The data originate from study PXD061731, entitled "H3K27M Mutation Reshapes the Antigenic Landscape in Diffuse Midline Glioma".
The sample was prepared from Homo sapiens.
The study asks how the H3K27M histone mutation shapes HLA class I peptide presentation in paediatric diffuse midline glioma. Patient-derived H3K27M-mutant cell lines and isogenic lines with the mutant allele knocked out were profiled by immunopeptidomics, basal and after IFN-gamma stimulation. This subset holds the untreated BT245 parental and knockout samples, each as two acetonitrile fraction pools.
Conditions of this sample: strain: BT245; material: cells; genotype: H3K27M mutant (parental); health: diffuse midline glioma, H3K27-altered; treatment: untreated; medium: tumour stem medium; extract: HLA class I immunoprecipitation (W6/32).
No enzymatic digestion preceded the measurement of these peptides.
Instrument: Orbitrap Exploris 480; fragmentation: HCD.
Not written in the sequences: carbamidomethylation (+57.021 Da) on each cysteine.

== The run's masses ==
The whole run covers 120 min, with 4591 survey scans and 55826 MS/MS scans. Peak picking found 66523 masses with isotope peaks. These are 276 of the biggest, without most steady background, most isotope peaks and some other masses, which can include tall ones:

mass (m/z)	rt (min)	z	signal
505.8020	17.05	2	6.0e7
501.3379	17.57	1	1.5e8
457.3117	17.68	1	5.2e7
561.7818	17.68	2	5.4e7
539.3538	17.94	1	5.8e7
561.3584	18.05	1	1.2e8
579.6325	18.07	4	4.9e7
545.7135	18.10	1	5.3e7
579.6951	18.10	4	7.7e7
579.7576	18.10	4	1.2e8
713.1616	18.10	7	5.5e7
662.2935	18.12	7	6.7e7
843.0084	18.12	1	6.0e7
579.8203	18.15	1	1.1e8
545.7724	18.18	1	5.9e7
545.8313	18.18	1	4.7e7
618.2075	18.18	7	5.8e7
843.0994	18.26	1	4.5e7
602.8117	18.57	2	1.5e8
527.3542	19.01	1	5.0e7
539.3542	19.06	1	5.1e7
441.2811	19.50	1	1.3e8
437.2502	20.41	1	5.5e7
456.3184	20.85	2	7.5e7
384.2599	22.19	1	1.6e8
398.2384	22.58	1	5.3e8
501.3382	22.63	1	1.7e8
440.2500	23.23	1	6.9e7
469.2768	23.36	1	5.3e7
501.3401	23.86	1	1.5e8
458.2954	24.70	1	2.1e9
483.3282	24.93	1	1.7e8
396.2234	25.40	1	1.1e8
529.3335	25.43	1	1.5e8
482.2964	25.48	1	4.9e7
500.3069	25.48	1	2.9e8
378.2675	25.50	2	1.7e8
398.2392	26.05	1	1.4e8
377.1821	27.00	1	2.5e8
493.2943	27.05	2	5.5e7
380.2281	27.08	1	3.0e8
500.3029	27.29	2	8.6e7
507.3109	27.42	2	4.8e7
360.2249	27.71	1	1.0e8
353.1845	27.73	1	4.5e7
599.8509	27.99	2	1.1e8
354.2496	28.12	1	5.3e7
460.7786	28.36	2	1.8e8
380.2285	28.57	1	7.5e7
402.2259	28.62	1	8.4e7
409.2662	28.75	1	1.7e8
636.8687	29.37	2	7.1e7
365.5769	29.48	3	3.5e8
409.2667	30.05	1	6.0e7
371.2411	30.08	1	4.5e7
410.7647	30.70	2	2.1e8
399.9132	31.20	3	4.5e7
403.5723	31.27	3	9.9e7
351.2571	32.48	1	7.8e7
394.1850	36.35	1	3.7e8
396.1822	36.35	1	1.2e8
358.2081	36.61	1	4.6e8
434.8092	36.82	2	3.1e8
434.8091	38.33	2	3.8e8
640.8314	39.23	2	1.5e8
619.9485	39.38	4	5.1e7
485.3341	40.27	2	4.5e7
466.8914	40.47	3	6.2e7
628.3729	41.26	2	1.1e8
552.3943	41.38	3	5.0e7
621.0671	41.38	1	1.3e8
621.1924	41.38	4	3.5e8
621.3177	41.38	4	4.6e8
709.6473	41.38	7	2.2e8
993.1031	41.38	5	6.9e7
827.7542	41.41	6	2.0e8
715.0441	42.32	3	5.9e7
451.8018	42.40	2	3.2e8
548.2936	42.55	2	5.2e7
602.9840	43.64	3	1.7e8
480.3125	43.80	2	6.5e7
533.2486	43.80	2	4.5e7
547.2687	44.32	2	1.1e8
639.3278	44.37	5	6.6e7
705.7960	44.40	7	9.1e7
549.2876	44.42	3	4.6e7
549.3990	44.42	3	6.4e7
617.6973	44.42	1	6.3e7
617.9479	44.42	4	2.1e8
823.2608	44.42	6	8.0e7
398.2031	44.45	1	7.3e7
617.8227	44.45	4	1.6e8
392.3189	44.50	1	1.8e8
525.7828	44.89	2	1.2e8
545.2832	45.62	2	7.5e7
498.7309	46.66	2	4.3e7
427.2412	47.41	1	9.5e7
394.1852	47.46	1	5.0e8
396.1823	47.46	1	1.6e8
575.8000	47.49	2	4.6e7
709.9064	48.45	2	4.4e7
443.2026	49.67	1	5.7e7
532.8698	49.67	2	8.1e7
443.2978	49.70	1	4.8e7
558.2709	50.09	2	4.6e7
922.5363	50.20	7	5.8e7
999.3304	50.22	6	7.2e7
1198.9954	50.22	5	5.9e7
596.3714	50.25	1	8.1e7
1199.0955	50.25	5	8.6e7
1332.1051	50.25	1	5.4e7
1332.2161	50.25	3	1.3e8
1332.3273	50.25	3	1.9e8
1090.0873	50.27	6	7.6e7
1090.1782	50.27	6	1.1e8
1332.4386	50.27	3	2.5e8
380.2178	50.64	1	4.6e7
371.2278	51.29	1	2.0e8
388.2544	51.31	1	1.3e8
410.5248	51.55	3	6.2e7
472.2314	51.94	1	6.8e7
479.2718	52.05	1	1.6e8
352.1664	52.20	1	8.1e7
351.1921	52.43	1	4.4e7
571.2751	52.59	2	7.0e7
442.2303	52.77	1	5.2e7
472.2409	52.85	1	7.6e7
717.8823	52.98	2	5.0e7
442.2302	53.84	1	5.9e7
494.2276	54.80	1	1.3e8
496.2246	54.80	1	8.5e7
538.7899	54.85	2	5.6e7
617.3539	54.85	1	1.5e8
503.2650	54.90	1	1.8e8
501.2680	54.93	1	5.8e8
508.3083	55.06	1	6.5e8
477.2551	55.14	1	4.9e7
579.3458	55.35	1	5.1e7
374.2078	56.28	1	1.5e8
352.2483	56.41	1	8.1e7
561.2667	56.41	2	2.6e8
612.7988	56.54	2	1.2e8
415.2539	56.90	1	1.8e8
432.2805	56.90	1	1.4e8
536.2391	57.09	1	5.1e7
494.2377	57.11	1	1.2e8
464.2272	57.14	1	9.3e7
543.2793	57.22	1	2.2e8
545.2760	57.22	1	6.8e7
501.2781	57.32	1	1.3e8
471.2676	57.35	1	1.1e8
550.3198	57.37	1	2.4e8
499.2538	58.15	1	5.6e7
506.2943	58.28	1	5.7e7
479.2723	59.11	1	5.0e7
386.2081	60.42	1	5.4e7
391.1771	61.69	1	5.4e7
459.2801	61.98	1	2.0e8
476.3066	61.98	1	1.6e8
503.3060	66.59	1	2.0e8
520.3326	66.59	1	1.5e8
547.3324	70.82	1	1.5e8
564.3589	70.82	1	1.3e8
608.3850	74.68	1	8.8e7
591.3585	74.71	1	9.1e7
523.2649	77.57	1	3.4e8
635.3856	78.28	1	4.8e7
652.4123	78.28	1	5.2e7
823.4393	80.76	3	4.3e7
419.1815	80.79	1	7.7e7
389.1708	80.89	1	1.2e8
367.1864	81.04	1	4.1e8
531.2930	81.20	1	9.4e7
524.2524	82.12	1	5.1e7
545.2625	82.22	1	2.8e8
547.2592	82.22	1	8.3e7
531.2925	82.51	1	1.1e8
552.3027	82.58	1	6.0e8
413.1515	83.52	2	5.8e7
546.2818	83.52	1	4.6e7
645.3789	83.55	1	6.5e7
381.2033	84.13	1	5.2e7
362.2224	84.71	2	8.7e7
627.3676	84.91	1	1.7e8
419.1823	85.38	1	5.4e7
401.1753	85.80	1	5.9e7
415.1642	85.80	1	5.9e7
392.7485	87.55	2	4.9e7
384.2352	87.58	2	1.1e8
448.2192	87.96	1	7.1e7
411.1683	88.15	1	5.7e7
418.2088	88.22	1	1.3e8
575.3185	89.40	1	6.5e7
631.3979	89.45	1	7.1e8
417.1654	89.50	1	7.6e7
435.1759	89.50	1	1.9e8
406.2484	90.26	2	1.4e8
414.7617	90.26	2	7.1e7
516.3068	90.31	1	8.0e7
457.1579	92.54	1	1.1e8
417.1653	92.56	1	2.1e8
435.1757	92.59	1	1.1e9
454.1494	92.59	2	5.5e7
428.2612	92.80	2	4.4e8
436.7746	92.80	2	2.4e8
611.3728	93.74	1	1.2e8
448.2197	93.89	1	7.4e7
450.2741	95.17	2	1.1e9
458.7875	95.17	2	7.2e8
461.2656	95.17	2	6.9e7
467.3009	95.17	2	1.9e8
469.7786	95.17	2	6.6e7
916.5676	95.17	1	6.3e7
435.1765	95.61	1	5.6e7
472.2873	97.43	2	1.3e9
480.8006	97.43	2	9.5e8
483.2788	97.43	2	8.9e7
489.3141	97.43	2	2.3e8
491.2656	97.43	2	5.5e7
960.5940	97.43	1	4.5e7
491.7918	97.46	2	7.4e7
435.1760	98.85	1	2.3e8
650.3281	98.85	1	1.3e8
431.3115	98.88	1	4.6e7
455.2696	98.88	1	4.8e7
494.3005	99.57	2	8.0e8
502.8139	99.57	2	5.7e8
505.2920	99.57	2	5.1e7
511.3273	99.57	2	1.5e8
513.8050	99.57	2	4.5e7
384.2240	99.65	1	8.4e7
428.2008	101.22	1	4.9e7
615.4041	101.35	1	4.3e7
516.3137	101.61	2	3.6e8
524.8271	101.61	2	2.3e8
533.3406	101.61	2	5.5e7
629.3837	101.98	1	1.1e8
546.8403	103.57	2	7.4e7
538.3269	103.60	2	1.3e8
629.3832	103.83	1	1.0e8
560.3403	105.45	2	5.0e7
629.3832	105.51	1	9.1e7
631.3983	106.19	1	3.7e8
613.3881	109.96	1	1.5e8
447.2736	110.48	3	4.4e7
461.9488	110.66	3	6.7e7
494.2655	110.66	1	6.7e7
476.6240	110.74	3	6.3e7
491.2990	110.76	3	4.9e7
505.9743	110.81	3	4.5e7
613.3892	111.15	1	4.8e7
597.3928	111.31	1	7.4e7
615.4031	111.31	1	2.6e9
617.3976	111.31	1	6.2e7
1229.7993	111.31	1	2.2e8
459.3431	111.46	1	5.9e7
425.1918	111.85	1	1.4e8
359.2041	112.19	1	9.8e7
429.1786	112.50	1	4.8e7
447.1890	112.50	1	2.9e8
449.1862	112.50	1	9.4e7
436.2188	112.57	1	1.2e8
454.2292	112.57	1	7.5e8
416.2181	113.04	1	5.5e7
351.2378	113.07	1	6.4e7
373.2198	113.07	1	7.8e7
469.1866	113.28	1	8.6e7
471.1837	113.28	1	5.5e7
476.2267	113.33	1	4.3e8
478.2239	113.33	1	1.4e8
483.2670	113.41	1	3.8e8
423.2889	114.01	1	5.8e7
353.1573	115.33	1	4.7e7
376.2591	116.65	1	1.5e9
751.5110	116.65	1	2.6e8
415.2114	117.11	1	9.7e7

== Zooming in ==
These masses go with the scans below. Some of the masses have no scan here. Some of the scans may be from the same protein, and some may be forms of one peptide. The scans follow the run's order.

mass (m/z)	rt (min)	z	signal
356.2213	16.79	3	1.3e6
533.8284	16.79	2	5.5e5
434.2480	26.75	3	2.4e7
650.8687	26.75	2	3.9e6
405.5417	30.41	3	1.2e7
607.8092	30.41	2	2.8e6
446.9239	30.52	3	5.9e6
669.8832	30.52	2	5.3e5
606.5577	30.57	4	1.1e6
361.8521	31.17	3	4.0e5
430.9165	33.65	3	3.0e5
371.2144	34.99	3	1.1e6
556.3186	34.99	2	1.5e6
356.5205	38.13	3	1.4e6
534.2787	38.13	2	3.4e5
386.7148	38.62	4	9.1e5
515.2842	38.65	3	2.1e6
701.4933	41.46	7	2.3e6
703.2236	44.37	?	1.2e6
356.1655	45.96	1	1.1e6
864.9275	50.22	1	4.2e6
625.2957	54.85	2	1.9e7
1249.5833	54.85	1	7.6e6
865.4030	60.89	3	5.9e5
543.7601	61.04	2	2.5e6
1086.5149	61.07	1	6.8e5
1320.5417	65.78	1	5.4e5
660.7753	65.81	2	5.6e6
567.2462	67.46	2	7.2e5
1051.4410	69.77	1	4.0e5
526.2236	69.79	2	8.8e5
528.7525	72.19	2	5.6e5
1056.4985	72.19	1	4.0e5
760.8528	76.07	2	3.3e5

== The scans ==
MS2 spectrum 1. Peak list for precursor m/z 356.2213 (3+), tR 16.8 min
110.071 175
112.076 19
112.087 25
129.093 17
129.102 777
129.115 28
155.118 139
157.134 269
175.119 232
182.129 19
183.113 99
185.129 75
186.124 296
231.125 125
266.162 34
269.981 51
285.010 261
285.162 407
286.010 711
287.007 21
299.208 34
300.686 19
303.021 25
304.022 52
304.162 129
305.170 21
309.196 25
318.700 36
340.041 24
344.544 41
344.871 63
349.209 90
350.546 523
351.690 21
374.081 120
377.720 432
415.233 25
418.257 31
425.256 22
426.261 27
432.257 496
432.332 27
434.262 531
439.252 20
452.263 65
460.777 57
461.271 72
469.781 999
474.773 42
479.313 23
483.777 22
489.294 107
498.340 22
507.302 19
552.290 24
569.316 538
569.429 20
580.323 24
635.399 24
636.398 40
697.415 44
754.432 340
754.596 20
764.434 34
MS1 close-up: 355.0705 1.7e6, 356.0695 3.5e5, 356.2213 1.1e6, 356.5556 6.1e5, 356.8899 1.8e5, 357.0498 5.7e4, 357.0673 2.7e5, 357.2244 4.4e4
Suggested sequence: KALGKHKER - 99%
Fragment assignments:
- y1+, 175.119
- y2+, 304.162
- y3+, 432.257
- y4+, 569.316
- y4++, 285.162
- y5+, 697.415
- y5++, 349.209
- y6+, 754.432
- y6++, 377.720
- y7++, 434.262
- y8++, 469.781
- b5+, 498.340
- b6+, 635.399
- y3-NH3+, 415.233
- y4-NH3+, 552.290
- y7-H2O++, 425.256
- y8-H2O++, 460.777
- y8-NH3++, 461.271
- b2-H2O+, 182.129
- b2-NH3+, 183.113
- b6-H2O++, 309.196
- parent-NH3+++, 350.546
- internal AL-CO, 157.134
- internal AL, 185.129
- internal GK, 186.124
- internal KH, 266.162
- internal LGK, 299.208
- H immonium, 110.071
- R-NH3 immonium, 112.087
- R immonium, 129.115

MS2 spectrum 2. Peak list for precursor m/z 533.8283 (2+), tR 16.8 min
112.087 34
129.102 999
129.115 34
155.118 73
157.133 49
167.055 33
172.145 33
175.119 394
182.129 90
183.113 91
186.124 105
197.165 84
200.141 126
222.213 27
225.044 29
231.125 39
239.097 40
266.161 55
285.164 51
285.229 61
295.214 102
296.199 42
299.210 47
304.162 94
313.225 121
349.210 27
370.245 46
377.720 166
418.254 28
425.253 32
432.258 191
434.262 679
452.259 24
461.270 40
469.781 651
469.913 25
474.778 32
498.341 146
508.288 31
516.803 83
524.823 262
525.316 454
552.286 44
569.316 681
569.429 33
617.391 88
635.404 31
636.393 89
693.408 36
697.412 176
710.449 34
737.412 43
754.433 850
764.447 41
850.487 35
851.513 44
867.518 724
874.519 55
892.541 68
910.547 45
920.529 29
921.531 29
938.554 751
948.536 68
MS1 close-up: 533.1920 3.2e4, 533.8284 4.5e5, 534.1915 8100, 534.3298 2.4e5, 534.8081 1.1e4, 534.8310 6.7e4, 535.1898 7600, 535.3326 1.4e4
Same neutral mass as scan 1, in a different charge state and at about the same time. Recurring here: that scan's y4+, y4++, y5+, y5++, y6+, y6++, y7++ and y8++.
Suggested sequence: KALGKHKER - 99%
Fragment assignments:
- y1+, 175.119
- y2+, 304.162
- y3+, 432.258
- y4+, 569.316
- y4++, 285.164
- y5+, 697.412
- y5++, 349.210
- y6+, 754.433
- y6++, 377.720
- y7+, 867.518
- y7++, 434.262
- y8+, 938.554
- y8++, 469.781
- b2+, 200.141
- b3+, 313.225
- b4+, 370.245
- b5+, 498.341
- b6+, 635.404
- b8+, 892.541
- y4-NH3+, 552.286
- y6-NH3+, 737.412
- y7-NH3+, 850.487
- y7-H2O++, 425.253
- y8-NH3+, 921.531
- y8-NH3++, 461.270
- b2-H2O+, 182.129
- b2-NH3+, 183.113
- b3-H2O+, 295.214
- b3-NH3+, 296.199
- b6-H2O+, 617.391
- b8-H2O+, 874.519
- a2+, 172.145
- a3+, 285.229
- parent-H2O++, 524.823
- parent-NH3++, 525.316
- internal GK, 186.124
- internal KH, 266.161
- internal LGK, 299.210
- R-NH3 immonium, 112.087
- R immonium, 129.115

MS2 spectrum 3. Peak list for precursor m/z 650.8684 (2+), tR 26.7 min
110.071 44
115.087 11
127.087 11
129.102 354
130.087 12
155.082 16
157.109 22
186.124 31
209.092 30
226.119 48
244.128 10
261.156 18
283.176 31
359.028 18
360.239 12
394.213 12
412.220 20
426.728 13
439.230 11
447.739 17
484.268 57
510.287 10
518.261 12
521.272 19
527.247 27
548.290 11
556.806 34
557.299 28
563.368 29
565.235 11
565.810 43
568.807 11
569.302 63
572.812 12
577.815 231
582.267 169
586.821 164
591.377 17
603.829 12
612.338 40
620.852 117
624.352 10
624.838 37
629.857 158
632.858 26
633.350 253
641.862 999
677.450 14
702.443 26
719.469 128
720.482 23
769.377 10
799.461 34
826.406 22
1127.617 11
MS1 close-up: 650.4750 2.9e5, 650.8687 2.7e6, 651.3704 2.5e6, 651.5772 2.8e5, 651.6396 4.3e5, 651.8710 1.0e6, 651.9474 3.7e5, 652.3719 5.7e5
Suggested sequence: RFYDRRFLK - 99%
Fragment assignments:
- y4+, 563.368
- y5+, 719.469
- y5++, 360.239
- y8++, 572.812
- b4+, 582.267
- b6++, 447.739
- b7++, 521.272
- b8++, 577.815
- y1-H2O+, 129.102
- y1-NH3+, 130.087
- y5-NH3+, 702.443
- b6-NH3++, 439.230
- b8-H2O++, 568.807
- b8-NH3++, 569.302
- parent-H2O++, 641.862

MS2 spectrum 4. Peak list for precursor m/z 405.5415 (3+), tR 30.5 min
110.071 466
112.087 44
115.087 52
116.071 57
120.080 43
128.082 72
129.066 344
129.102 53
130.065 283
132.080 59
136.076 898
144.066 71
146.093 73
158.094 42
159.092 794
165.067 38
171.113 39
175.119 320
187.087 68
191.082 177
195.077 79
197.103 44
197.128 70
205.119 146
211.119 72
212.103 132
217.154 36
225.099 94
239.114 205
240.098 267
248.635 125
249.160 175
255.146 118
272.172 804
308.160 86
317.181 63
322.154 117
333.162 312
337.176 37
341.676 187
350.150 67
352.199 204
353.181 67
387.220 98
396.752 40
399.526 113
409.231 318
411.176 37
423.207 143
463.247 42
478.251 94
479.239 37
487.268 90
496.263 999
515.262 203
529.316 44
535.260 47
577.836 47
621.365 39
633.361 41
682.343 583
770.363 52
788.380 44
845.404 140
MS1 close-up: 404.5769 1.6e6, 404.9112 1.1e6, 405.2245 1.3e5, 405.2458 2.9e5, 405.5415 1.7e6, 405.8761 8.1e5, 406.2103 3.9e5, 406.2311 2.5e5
Suggested sequence: QQLYWSHPR - 99%
Fragment assignments:
- y1+, 175.119
- y2+, 272.172
- y3+, 409.231
- y3++, 205.119
- y4+, 496.263
- y4++, 248.635
- y5+, 682.343
- y5++, 341.676
- y6+, 845.404
- y6++, 423.207
- y1-NH3+, 158.094
- y2-NH3+, 255.146
- y4-H2O+, 478.251
- y4-NH3+, 479.239
- y5-NH3++, 333.162
- y8-NH3++, 535.260
- b2-H2O+, 239.114
- b2-NH3+, 240.098
- b3-H2O+, 352.199
- b3-NH3+, 353.181
- b4-H2O+, 515.262
- b6-H2O+, 788.380
- internal SH-CO, 197.103
- internal SH, 225.099
- internal YW-CO, 322.154
- internal YW, 350.150
- internal WSH, 411.176
- H immonium, 110.071
- R-NH3 immonium, 112.087
- Y immonium, 136.076
- W immonium, 159.092

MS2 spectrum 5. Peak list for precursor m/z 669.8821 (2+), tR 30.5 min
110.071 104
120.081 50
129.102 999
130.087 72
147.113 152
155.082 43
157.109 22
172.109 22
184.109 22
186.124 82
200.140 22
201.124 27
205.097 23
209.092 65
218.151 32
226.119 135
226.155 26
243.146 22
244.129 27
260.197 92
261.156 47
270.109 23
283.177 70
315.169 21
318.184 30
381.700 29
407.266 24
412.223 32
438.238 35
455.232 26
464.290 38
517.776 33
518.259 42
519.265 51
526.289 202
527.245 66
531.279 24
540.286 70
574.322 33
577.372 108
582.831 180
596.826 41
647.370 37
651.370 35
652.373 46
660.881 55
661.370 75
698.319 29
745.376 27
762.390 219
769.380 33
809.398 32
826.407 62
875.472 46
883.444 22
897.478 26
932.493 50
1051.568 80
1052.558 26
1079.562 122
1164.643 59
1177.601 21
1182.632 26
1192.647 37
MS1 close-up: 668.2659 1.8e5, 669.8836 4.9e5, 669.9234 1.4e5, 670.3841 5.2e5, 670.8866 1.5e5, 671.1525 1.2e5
Suggested sequence: RQYAKDIGFIK - 99%
Fragment assignments:
- y1+, 147.113
- y2+, 260.197
- y3+, 407.266
- y4+, 464.290
- y5+, 577.372
- b4+, 519.265
- b5+, 647.370
- b6+, 762.390
- b6++, 381.700
- b7+, 875.472
- b7++, 438.238
- b8+, 932.493
- b9+, 1079.562
- b9++, 540.286
- b10+, 1192.647
- b10++, 596.826
- y1-H2O+, 129.102
- y1-NH3+, 130.087
- y10-H2O+, 1164.643
- y10-H2O++, 582.831
- b9-H2O++, 531.279
- a9+, 1051.568
- parent-H2O++, 660.881
- parent-NH3++, 661.370
- internal AKD, 315.169
- internal IGF, 318.184
- F immonium, 120.081

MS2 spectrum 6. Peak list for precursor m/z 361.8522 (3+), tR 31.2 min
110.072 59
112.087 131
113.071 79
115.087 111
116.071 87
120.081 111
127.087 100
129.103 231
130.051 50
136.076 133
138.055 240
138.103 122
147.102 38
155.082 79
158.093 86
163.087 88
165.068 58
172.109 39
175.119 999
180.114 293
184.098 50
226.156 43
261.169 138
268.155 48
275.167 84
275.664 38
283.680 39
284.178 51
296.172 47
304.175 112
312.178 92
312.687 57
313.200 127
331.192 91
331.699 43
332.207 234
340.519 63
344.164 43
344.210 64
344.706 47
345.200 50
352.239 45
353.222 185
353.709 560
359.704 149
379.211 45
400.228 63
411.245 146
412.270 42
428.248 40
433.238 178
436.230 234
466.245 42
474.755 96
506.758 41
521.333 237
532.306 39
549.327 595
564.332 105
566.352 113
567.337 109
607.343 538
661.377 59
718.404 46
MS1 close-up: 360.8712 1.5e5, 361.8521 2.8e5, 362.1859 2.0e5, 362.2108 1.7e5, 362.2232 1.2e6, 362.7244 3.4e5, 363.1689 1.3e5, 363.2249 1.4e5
Suggested sequence: AM[Oxidation]FGPKGFGR - 99%
Fragment assignments:
- y1+, 175.119
- y3+, 379.211
- y4+, 436.230
- y5+, 564.332
- y6+, 661.377
- y6++, 331.192
- y7+, 718.404
- y7++, 359.704
- y8++, 433.238
- y9++, 506.758
- y1-NH3+, 158.093
- y9-CH4SO++, 474.755
- b2-CH4SO+, 155.082
- b7-H2O++, 344.164
- parent-CH4SO+++, 340.519
- R-NH3 immonium, 112.087
- F immonium, 120.081

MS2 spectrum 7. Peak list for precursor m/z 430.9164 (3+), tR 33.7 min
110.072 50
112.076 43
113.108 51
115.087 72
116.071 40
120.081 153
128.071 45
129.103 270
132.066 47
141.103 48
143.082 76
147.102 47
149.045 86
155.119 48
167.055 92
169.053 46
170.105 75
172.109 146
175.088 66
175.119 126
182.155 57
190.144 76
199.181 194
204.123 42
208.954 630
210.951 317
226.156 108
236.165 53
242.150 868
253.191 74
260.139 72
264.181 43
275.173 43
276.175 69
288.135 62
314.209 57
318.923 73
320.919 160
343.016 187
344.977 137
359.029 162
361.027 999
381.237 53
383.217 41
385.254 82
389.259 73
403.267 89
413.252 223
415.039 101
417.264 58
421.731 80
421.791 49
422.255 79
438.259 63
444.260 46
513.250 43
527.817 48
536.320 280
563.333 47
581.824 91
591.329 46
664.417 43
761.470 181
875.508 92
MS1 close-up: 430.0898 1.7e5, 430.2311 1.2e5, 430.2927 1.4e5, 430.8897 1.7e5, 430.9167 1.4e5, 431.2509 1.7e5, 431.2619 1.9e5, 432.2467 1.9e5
Suggested sequence: KTWNPKFTLR - 90%
Fragment assignments:
- y1+, 175.119
- y4+, 536.320
- y5+, 664.417
- y6+, 761.470
- y6++, 381.237
- y7+, 875.508
- y7++, 438.259
- y9++, 581.824
- b4-NH3+, 513.250
- F immonium, 120.081

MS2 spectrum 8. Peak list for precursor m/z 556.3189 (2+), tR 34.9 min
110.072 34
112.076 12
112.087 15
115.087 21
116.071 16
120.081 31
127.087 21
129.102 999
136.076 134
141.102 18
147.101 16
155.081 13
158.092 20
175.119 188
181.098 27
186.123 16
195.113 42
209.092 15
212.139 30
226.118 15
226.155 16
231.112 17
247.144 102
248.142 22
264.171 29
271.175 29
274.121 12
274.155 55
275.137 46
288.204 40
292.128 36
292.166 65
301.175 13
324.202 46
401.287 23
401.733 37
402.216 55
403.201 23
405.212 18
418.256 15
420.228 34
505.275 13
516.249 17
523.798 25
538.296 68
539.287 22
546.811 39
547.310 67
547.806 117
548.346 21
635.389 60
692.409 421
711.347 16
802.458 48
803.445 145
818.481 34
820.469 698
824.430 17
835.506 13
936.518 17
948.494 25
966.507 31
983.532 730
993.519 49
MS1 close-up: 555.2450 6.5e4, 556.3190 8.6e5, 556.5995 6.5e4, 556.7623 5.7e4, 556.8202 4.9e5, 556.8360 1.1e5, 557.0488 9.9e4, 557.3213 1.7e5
Suggested sequence: KYQGSFILR - 99%
Fragment assignments:
- y1+, 175.119
- y2+, 288.204
- y3+, 401.287
- y5+, 635.389
- y6+, 692.409
- y7+, 820.469
- y8+, 983.532
- b2+, 292.166
- b3+, 420.228
- b6+, 711.347
- b7+, 824.430
- y1-NH3+, 158.092
- y2-NH3+, 271.175
- y7-H2O+, 802.458
- y7-NH3+, 803.445
- y7-H2O++, 401.733
- y8-NH3+, 966.507
- b2-H2O+, 274.155
- b2-NH3+, 275.137
- b3-H2O+, 402.216
- b3-NH3+, 403.201
- a2+, 264.171
- parent-H2O++, 547.310
- parent-NH3++, 547.806
- internal YQ, 292.128
- internal GSFI, 405.212
- R-NH3 immonium, 112.087
- F immonium, 120.081
- Y immonium, 136.076

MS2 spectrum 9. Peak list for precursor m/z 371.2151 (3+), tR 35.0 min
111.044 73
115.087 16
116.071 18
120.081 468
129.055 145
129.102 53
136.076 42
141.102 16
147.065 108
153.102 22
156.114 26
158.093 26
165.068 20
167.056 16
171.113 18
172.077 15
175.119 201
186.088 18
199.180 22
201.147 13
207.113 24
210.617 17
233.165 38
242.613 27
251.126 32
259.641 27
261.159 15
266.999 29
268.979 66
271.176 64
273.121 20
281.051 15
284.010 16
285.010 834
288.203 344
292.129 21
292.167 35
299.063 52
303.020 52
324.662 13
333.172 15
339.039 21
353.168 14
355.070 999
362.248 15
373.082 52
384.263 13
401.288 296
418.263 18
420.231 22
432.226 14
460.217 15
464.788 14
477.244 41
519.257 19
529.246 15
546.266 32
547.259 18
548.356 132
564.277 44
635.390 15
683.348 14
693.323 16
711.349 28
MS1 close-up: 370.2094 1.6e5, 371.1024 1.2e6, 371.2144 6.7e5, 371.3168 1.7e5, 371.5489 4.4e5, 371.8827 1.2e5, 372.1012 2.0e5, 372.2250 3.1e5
Same neutral mass as scan 8, in a different charge state and at about the same time. Recurring here: that scan's b2+, b3+, b6+, y1+, y2+, y3+ and y5+.
Suggested sequence: KYQGSFILR - 99%
Fragment assignments:
- y1+, 175.119
- y2+, 288.203
- y3+, 401.288
- y3++, 201.147
- y4+, 548.356
- y5+, 635.390
- b2+, 292.167
- b3+, 420.231
- b3++, 210.617
- b4+, 477.244
- b5+, 564.277
- b6+, 711.349
- y1-NH3+, 158.093
- y2-NH3+, 271.176
- y3-NH3+, 384.263
- b4-NH3+, 460.217
- b5-H2O+, 546.266
- b5-NH3+, 547.259
- a6+, 683.348
- internal QGS, 273.121
- internal GSF, 292.129
- F immonium, 120.081
- Y immonium, 136.076

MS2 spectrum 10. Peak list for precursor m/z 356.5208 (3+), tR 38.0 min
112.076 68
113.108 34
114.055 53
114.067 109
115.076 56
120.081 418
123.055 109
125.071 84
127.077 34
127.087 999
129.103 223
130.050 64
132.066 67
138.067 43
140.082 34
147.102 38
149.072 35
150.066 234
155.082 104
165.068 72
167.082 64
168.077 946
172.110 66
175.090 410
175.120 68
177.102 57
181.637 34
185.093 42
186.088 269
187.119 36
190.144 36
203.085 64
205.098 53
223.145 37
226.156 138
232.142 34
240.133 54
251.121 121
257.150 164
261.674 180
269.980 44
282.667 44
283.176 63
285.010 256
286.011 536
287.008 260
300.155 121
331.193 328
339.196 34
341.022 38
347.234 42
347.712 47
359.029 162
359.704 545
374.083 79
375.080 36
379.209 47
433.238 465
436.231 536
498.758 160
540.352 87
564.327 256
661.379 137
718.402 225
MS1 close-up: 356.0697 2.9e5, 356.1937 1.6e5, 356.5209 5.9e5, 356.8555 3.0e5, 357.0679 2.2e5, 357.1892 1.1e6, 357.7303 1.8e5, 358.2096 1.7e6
Relative to scan 6, this peptide measures about 15.99 Da lighter. The peaks in common include scan 6's y3+, y4+, y5+, y6+, y6++, y7+, y7++ and y8++. Moved by the same mass, divided by the ion's charge: scan 6's y9++ to 498.758.
Suggested sequence: AMFGPKGFGR - 99%
Fragment assignments:
- y1+, 175.120
- y2+, 232.142
- y3+, 379.209
- y4+, 436.231
- y5+, 564.327
- y5++, 282.667
- y6+, 661.379
- y6++, 331.193
- y7+, 718.402
- y7++, 359.704
- y8++, 433.238
- y9++, 498.758
- b2+, 203.085
- a2+, 175.090
- internal GPK, 283.176
- F immonium, 120.081

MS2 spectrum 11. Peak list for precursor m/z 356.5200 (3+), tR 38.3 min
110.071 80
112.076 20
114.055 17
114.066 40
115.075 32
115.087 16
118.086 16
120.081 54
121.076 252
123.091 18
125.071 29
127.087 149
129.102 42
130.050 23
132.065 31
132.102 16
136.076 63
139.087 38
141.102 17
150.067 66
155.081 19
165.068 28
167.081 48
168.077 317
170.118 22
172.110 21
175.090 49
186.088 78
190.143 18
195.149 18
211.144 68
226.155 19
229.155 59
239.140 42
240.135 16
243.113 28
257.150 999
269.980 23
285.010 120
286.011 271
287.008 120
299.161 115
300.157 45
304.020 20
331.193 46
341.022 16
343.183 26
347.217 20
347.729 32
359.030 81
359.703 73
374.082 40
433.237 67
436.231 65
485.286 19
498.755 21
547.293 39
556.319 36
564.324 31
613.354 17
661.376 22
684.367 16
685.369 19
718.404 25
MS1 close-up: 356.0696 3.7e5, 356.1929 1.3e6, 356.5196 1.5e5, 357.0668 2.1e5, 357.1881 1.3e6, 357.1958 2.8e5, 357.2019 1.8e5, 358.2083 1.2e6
The same precursor as scan 10 and at about the same time. The peaks in common include scan 10's y4+, y5+, y6+, y6++, y7+, y7++, y8++ and y9++.
Suggested sequence: AMFGPKGFGR - 90%
Fragment assignments:
- y4+, 436.231
- y5+, 564.324
- y6+, 661.376
- y6++, 331.193
- y7+, 718.404
- y7++, 359.703
- y8++, 433.237
- y9++, 498.755
- y5-NH3+, 547.293
- a2+, 175.090
- F immonium, 120.081

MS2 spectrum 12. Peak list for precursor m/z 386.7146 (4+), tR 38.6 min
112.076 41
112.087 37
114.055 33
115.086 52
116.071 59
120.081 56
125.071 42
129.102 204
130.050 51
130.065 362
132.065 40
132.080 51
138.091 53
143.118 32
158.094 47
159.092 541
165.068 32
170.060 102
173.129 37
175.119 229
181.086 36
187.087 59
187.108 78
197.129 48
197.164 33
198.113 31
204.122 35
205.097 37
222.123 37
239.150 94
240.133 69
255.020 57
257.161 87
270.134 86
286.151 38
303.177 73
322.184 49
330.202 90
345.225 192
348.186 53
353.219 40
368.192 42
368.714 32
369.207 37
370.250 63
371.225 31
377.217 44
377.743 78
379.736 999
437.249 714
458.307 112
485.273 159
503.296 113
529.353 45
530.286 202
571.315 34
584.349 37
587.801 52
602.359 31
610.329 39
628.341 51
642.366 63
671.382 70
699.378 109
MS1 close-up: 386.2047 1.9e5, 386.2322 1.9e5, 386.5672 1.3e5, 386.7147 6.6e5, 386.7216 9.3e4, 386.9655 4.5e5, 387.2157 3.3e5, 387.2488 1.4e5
Suggested sequence: KQLDWDVRSIQR - 99%
Fragment assignments:
- y1+, 175.119
- y2+, 303.177
- y4+, 503.296
- y5++, 330.202
- y6++, 379.736
- y7++, 437.249
- y8++, 530.286
- y9++, 587.801
- b2+, 257.161
- b3+, 370.250
- b4+, 485.273
- y1-NH3+, 158.094
- y2-NH3+, 286.151
- y5-NH3+, 642.366
- y6-NH3++, 371.225
- y11-H2O++, 699.378
- b2-H2O+, 239.150
- b2-NH3+, 240.133
- b2-H2O++, 120.081
- b3-NH3+, 353.219
- R-NH3 immonium, 112.087
- W immonium, 159.092

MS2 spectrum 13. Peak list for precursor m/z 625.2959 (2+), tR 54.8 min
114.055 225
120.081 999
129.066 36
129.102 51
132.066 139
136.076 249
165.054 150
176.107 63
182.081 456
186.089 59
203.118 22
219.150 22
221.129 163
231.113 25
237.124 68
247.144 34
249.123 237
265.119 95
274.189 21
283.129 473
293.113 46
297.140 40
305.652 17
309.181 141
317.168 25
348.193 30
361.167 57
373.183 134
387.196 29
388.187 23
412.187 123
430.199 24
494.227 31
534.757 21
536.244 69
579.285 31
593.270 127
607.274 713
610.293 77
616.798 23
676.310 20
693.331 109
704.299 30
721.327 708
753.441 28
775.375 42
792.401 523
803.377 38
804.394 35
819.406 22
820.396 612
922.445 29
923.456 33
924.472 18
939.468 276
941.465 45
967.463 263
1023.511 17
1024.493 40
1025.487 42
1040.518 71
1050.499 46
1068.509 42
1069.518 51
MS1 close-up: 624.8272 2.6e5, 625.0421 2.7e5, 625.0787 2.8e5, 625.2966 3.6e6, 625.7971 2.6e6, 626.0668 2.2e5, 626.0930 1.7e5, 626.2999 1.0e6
Suggested sequence: RTDYGQVFTY - 99%
Fragment assignments:
- y1+, 182.081
- y2+, 283.129
- y3+, 430.199
- b3+, 373.183
- b4+, 536.244
- b5+, 593.270
- b5++, 297.140
- b6+, 721.327
- b6++, 361.167
- b7+, 820.396
- b8+, 967.463
- b9+, 1068.509
- b9++, 534.757
- y2-H2O+, 265.119
- y3-H2O+, 412.187
- b6-NH3+, 704.299
- b7-NH3+, 803.377
- b9-H2O+, 1050.499
- a6+, 693.331
- a7+, 792.401
- a8+, 939.468
- a9+, 1040.518
- internal GQ, 186.089
- internal VF-CO, 219.150
- internal FT-CO, 221.129
- internal FT-H2O, 231.113
- internal VF, 247.144
- internal FT, 249.123
- internal VFT, 348.193
- F immonium, 120.081
- Y immonium, 136.076
- b9+ 13C, 1069.518

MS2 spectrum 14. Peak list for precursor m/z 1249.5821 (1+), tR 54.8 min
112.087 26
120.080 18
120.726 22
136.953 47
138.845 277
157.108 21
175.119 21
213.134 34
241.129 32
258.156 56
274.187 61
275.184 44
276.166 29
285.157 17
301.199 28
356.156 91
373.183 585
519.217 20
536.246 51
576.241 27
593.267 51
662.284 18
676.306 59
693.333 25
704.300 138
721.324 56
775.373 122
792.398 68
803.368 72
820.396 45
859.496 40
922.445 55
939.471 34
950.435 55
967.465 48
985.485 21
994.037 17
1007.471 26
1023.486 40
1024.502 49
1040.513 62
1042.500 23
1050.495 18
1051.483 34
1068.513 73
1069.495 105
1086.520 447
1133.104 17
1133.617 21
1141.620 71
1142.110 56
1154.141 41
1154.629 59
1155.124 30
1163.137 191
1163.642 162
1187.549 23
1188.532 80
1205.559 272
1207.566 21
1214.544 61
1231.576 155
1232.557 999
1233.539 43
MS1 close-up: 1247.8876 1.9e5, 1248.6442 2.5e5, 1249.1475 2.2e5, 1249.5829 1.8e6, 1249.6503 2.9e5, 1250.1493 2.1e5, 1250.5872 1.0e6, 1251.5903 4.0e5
Same neutral mass as scan 13, in a different charge state and at about the same time. Shared peaks include that scan's b3+, b4+, b5+, b6+, b7+, b8+ and b9+.
Suggested sequence: RTDYGQVFTY - 99%
Fragment assignments:
- b2+, 258.156
- b3+, 373.183
- b4+, 536.246
- b5+, 593.267
- b6+, 721.324
- b7+, 820.396
- b8+, 967.465
- b9+, 1068.513
- b5-NH3+, 576.241
- b6-NH3+, 704.300
- b7-NH3+, 803.368
- b8-NH3+, 950.435
- b9-H2O+, 1050.495
- b9-NH3+, 1051.483
- a6+, 693.333
- a7+, 792.398
- a8+, 939.471
- a9+, 1040.513
- parent-H2O+, 1231.576
- parent-NH3+, 1232.557
- internal GQV, 285.157
- R-NH3 immonium, 112.087
- F immonium, 120.080

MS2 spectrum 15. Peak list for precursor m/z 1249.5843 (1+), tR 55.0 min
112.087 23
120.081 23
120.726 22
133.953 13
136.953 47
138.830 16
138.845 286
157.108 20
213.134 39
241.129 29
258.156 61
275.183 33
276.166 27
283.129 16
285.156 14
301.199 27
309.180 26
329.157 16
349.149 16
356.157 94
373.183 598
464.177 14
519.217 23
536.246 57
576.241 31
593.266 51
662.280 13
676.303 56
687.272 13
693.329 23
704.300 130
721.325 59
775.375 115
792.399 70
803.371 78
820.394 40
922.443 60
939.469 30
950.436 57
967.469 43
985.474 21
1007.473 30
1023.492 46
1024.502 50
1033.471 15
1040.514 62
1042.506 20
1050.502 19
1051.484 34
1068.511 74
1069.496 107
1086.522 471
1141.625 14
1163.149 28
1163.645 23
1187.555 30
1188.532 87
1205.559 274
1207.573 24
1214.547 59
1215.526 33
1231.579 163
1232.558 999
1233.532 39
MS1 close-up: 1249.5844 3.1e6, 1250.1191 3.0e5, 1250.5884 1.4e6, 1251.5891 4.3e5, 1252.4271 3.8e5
Same neutral mass as scan 13, in a different charge state and at about the same time. The peaks in common include that scan's b3+, b4+, b5+, b6+, b7+, b8+, b9+ and y2+.
Suggested sequence: RTDYGQVFTY - 99%
Fragment assignments:
- y2+, 283.129
- b2+, 258.156
- b3+, 373.183
- b4+, 536.246
- b5+, 593.266
- b6+, 721.325
- b7+, 820.394
- b8+, 967.469
- b9+, 1068.511
- b5-NH3+, 576.241
- b6-NH3+, 704.300
- b7-NH3+, 803.371
- b8-NH3+, 950.436
- b9-H2O+, 1050.502
- b9-NH3+, 1051.484
- a6+, 693.329
- a7+, 792.399
- a8+, 939.469
- a9+, 1040.514
- parent-H2O+, 1231.579
- parent-NH3+, 1232.558
- internal GQV, 285.156
- internal YGQ, 349.149
- internal DYGQ, 464.177
- R-NH3 immonium, 112.087
- F immonium, 120.081

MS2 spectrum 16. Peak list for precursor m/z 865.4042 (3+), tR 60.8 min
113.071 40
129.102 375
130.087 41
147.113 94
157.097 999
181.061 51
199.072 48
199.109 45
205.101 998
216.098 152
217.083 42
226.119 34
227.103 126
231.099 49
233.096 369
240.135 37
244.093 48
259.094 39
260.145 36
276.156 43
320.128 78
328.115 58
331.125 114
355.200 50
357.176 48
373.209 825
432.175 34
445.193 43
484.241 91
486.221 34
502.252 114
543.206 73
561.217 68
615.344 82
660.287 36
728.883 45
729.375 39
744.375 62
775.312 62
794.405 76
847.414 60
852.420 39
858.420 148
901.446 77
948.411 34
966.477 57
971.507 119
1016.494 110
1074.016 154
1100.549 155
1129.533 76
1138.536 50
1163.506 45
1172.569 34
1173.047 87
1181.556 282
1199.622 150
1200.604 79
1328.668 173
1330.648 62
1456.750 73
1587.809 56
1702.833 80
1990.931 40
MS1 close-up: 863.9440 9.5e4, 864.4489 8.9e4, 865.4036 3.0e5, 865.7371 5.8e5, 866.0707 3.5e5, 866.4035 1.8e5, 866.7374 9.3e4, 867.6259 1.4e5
Suggested sequence: TMSQDTEVDMKEVELNELEPEK - 99%
Fragment assignments:
- y1+, 147.113
- y2+, 276.156
- y3+, 373.209
- y4+, 502.252
- y5+, 615.344
- y6+, 744.375
- y7+, 858.420
- y8+, 971.507
- y9+, 1100.549
- y10+, 1199.622
- y11+, 1328.668
- y12+, 1456.750
- y12++, 728.883
- y13+, 1587.809
- y13++, 794.405
- y14+, 1702.833
- y15++, 901.446
- y17++, 1016.494
- y18++, 1074.016
- y20++, 1181.556
- b2+, 233.096
- b3+, 320.128
- y1-H2O+, 129.102
- y1-NH3+, 130.087
- y3-H2O+, 355.200
- y4-H2O+, 484.241
- y19-NH3++, 1129.533
- y20-NH3++, 1173.047
- a2+, 205.101
- internal DT-H2O, 199.072
- internal EP-CO, 199.109
- internal SQ, 216.098
- internal DT, 217.083
- internal EP, 227.103
- internal TE, 231.099
- internal QD, 244.093
- internal MK, 260.145
- internal SQD, 331.125
- internal ELN, 357.176
- internal SQDT, 432.175
- internal DTEV, 445.193
- internal ELNE, 486.221

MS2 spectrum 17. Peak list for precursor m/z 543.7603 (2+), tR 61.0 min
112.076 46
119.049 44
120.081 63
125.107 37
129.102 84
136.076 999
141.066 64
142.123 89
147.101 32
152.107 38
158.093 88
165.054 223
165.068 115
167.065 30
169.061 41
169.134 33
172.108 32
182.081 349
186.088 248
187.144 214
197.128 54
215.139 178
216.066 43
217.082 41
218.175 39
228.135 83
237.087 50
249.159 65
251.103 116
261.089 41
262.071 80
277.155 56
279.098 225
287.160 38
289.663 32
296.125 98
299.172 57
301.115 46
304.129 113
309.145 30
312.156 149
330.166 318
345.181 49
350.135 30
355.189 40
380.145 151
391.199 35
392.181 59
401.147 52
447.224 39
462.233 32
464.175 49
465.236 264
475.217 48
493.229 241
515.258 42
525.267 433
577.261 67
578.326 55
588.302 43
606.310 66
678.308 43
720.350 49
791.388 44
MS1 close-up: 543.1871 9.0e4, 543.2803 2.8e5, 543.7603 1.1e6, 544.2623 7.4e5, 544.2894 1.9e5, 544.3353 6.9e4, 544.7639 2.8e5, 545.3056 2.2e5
Suggested sequence: LTDYINANY - 99%
Fragment assignments:
- y1+, 182.081
- y2+, 296.125
- b2+, 215.139
- b3+, 330.166
- b4+, 493.229
- b5+, 606.310
- b6+, 720.350
- b7+, 791.388
- y2-NH3+, 279.098
- y3-NH3+, 350.135
- y4-NH3+, 464.175
- y5-NH3+, 577.261
- b2-H2O+, 197.128
- b3-H2O+, 312.156
- b4-H2O+, 475.217
- b5-H2O+, 588.302
- a2+, 187.144
- a4+, 465.236
- internal NA-CO, 158.093
- internal NA, 186.088
- internal TD, 217.082
- internal IN, 228.135
- internal YI-CO, 249.159
- internal YI, 277.155
- internal INA, 299.172
- internal TDY, 380.145
- internal YIN, 391.199
- internal DYI, 392.181
- internal YINA, 462.233
- Y immonium, 136.076

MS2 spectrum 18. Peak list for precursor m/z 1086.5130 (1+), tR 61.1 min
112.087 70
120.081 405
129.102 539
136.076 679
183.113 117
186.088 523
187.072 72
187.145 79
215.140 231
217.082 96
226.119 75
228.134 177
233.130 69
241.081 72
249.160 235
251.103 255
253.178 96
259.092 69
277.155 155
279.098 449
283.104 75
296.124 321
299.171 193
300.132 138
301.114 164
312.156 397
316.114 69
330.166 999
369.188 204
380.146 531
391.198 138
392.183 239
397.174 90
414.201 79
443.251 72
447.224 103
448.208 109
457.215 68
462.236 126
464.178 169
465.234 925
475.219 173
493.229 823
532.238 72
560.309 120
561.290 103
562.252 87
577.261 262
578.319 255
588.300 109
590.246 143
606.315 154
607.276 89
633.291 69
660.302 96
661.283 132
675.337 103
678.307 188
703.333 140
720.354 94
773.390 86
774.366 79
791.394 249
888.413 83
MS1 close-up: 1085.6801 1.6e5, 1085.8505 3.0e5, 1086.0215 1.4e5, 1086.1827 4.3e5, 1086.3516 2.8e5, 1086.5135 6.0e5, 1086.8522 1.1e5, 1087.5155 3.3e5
The same neutral mass as scan 17, in a different charge state and at about the same time. The peaks in common include that scan's b2+, b3+, b4+, b5+, b6+, b7+ and y2+.
Suggested sequence: LTDYINANY - 99%
Fragment assignments:
- y2+, 296.124
- b2+, 215.140
- b3+, 330.166
- b4+, 493.229
- b5+, 606.315
- b6+, 720.354
- b7+, 791.394
- y4-NH3+, 464.178
- y5-NH3+, 577.261
- b4-H2O+, 475.219
- b5-H2O+, 588.300
- b6-NH3+, 703.333
- b7-H2O+, 773.390
- b7-NH3+, 774.366
- b8-NH3+, 888.413
- a2+, 187.145
- a4+, 465.234
- a5+, 578.319
- internal INA, 299.171
- internal NAN, 300.132
- internal TDY, 380.146
- internal YIN, 391.198
- internal DYI, 392.183
- internal YINA, 462.236
- Y immonium, 136.076

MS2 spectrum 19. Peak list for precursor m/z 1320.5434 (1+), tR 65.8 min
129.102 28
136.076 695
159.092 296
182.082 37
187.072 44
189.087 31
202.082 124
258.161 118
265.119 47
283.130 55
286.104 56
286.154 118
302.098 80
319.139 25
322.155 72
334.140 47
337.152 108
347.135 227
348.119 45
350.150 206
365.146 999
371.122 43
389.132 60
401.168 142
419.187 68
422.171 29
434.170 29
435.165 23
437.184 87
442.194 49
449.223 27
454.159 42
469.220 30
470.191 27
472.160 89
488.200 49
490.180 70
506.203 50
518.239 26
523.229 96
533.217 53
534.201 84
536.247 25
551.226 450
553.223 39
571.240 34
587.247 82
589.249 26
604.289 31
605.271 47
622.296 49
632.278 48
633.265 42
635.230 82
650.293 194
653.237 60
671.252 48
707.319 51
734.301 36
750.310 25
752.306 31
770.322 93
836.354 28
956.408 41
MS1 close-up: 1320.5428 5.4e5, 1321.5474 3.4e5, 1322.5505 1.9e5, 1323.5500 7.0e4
Suggested sequence: NSYWVGEDSTY - 99%
Fragment assignments:
- y1+, 182.082
- y2+, 283.130
- y6+, 671.252
- y7+, 770.322
- y8+, 956.408
- b2+, 202.082
- b3+, 365.146
- b4+, 551.226
- b5+, 650.293
- b6+, 707.319
- b7+, 836.354
- y2-H2O+, 265.119
- y6-H2O+, 653.237
- y7-H2O+, 752.306
- b5-H2O+, 632.278
- b5-NH3+, 633.265
- a3+, 337.152
- a4+, 523.229
- a5+, 622.296
- internal GE, 187.072
- internal ST, 189.087
- internal WV-CO, 258.161
- internal WV, 286.154
- internal GED, 302.098
- internal YW-CO, 322.155
- internal YW, 350.150
- internal GEDS, 389.132
- internal VGED, 401.168
- internal SYW, 437.184
- internal YWV, 449.223
- internal SYWV, 536.247
- Y immonium, 136.076
- W immonium, 159.092

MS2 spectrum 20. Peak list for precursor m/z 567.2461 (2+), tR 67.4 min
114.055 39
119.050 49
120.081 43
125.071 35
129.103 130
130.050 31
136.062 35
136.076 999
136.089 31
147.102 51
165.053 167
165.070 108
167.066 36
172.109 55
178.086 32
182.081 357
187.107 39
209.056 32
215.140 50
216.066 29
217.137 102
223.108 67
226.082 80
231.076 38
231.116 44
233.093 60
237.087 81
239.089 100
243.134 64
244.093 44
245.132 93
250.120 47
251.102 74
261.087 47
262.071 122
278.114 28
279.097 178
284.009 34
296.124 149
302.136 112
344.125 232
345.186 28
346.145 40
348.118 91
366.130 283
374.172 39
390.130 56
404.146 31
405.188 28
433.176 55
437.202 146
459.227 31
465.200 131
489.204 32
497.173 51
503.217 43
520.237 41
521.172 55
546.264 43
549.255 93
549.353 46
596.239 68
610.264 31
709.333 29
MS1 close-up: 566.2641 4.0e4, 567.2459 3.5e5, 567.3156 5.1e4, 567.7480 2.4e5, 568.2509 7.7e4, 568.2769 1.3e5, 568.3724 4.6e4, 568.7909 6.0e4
Suggested sequence: YSDVMLENY - 99%
Fragment assignments:
- y1+, 182.081
- y2+, 296.124
- b2+, 251.102
- b3+, 366.130
- b4+, 465.200
- b5+, 596.239
- y2-H2O+, 278.114
- y2-NH3+, 279.097
- y4-H2O+, 520.237
- b2-H2O+, 233.093
- b3-H2O+, 348.118
- a2+, 223.108
- a4+, 437.202
- internal LE-CO, 215.140
- internal ML-CO, 217.137
- internal EN-H2O, 226.082
- internal VM, 231.116
- internal LE, 243.134
- internal EN, 244.093
- internal ML, 245.132
- internal SDV, 302.136
- internal DVM, 346.145
- internal MLE, 374.172
- internal SDVM, 433.176
- internal DVML, 459.227
- Y immonium, 136.076

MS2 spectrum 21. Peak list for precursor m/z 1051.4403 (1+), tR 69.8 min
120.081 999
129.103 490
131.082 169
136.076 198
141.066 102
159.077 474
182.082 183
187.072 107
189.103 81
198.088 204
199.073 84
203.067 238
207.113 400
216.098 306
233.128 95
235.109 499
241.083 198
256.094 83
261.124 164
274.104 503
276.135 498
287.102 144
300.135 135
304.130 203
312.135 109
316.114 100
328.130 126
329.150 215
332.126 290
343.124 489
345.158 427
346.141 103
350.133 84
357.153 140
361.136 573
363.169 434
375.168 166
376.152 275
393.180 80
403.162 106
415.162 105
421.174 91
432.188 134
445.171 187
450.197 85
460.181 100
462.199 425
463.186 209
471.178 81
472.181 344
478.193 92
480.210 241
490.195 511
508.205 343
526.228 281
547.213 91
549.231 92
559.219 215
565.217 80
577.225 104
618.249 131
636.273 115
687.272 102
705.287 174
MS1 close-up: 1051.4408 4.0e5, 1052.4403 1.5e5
Suggested sequence: SADSFQSFY - 99%
Fragment assignments:
- y1+, 182.082
- y2+, 329.150
- b2+, 159.077
- b3+, 274.104
- b4+, 361.136
- b5+, 508.205
- y4-H2O+, 526.228
- b4-H2O+, 343.124
- b5-H2O+, 490.195
- b6-H2O+, 618.249
- b7-H2O+, 705.287
- a2+, 131.082
- a5+, 480.210
- internal DSF-H2O, 332.126
- internal SFQ-H2O, 345.158
- internal DSF, 350.133
- internal SFQ, 363.169
- internal ADSF, 421.174
- internal SFQS, 450.197
- internal DSFQ, 478.193
- F immonium, 120.081
- Y immonium, 136.076

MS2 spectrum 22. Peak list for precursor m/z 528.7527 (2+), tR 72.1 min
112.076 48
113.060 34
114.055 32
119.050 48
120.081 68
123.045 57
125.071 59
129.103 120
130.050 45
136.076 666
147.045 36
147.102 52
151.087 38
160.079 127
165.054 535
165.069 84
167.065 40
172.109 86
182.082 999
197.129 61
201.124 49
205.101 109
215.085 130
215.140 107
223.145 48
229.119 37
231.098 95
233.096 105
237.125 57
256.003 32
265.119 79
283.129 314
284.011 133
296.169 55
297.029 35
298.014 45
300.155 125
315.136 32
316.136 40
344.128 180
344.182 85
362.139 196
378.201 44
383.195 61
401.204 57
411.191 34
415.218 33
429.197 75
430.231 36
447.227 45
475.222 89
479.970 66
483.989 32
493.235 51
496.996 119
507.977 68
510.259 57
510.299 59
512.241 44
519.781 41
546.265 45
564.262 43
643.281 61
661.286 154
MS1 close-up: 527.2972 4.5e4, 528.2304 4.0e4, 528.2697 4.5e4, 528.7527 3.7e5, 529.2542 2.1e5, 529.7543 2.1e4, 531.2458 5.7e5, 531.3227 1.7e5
Suggested sequence: MTEIADLTY - 99%
Fragment assignments:
- y1+, 182.082
- y2+, 283.129
- b2+, 233.096
- b3+, 362.139
- b4+, 475.222
- b5+, 546.265
- b6+, 661.286
- y2-H2O+, 265.119
- y3-H2O+, 378.201
- y4-H2O+, 493.235
- y5-H2O+, 564.262
- b2-H2O+, 215.085
- b3-H2O+, 344.128
- b6-H2O+, 643.281
- a2+, 205.101
- a4+, 447.227
- internal LT-H2O, 197.129
- internal DL-CO, 201.124
- internal LT, 215.140
- internal DL, 229.119
- internal TE, 231.098
- internal IAD, 300.155
- internal TEI, 344.182
- internal ADLT, 401.204
- internal TEIA, 415.218
- internal EIAD, 429.197
- Y immonium, 136.076

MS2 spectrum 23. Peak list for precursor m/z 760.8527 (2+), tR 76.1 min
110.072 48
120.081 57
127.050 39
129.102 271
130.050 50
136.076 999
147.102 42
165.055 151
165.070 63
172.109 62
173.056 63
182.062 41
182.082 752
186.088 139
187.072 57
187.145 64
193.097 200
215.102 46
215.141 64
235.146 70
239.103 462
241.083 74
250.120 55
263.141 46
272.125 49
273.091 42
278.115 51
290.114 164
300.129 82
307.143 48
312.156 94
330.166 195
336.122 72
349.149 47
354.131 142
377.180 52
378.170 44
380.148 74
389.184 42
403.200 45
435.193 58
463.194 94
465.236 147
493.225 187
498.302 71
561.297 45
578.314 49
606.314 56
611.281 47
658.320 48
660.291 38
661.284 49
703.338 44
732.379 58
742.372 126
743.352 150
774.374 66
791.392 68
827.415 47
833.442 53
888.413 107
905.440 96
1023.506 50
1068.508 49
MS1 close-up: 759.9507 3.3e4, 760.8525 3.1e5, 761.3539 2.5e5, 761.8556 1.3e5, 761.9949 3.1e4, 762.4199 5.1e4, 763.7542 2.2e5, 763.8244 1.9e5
Compared with scan 17, the neutral mass is about 434.18 Da heavier. The peaks in common include that scan's b2+, b3+, b4+, b5+, b7+ and y1+.
Suggested sequence: LTDYINANYVDGY - 99%
Fragment assignments:
- y1+, 182.082
- y2+, 239.103
- y3+, 354.131
- b2+, 215.141
- b3+, 330.166
- b4+, 493.225
- b5+, 606.314
- b7+, 791.392
- b8+, 905.440
- b9+, 1068.508
- y3-H2O+, 336.122
- y4-H2O+, 435.193
- b3-H2O+, 312.156
- b6-NH3+, 703.338
- b7-NH3+, 774.374
- b8-NH3+, 888.413
- a2+, 187.145
- a4+, 465.236
- internal DG, 173.056
- internal NA, 186.088
- internal VD, 215.102
- internal YV-CO, 235.146
- internal NY-CO, 250.120
- internal YV, 263.141
- internal VDG, 272.125
- internal NY, 278.115
- internal NAN, 300.129
- internal ANY, 349.149
- internal NYV, 377.180
- internal YVD, 378.170
- internal TDY, 380.148
- internal NANY, 463.194
- Y immonium, 136.076

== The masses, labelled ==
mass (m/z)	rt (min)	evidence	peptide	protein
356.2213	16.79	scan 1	KALGKHKER	HNRNPF
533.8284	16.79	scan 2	KALGKHKER	HNRNPF
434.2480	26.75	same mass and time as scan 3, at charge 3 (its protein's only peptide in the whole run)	RFYDRRFLK	NDUFB5 (rests on one peptide)
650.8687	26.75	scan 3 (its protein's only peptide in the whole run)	RFYDRRFLK	NDUFB5 (rests on one peptide)
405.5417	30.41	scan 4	QQLYWSHPR	RPS29
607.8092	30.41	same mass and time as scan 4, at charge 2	QQLYWSHPR	RPS29
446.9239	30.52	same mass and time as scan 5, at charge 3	RQYAKDIGFIK	RPS29
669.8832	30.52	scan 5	RQYAKDIGFIK	RPS29
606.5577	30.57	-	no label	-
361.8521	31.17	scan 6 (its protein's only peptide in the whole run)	AM[Oxidation]FGPKGFGR	CRIP1 (rests on one peptide)
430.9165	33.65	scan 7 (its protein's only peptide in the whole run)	KTWNPKFTLR	STRN4 (or a close relative) (rests on one peptide)
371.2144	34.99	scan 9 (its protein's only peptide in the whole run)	KYQGSFILR	EARS2 (rests on one peptide)
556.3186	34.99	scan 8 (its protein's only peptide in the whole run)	KYQGSFILR	EARS2 (rests on one peptide)
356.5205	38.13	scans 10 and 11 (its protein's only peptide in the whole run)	AMFGPKGFGR	CRIP1 (rests on one peptide)
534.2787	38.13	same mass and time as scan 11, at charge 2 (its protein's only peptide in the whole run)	AMFGPKGFGR	CRIP1 (rests on one peptide)
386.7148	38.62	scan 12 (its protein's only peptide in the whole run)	KQLDWDVRSIQR	CERS6 (rests on one peptide)
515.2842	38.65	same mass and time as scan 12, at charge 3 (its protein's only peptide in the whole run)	KQLDWDVRSIQR	CERS6 (rests on one peptide)
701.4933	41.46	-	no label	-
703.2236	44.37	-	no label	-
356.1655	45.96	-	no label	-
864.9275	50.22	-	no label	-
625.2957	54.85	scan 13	RTDYGQVFTY	MYO10
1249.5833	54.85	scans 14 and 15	RTDYGQVFTY	MYO10
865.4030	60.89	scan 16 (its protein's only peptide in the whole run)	TMSQDTEVDMKEVELNELEPEK	SLC3A2 (rests on one peptide)
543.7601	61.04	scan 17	LTDYINANY	PTPRZ1
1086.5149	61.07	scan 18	LTDYINANY	PTPRZ1
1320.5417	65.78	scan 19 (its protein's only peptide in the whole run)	NSYWVGEDSTY	RPL15 (rests on one peptide)
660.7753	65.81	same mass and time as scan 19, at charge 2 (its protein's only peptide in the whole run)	NSYWVGEDSTY	RPL15 (rests on one peptide)
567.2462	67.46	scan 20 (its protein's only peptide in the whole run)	YSDVMLENY	ZNF560 (or a close relative) (rests on one peptide)
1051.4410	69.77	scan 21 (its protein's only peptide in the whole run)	SADSFQSFY	STXBP1 (rests on one peptide)
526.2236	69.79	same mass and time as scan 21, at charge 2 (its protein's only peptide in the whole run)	SADSFQSFY	STXBP1 (rests on one peptide)
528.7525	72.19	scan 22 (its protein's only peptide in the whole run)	MTEIADLTY	EPN2 (rests on one peptide)
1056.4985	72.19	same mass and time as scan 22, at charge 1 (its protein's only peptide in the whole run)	MTEIADLTY	EPN2 (rests on one peptide)
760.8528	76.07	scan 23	LTDYINANYVDGY	PTPRZ1

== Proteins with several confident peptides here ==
- Scans 4 and 5: 2 peptides of Small ribosomal subunit protein uS14 (RPS29, P62273). These scans cover residues 4-12 and 44-54 of its 56 residues.
- Scans 17, 18 and 23: 2 peptides of Receptor-type tyrosine-protein phosphatase zeta (PTPRZ1, P23471). These scans cover residues 1779-1791 of its 2315 residues.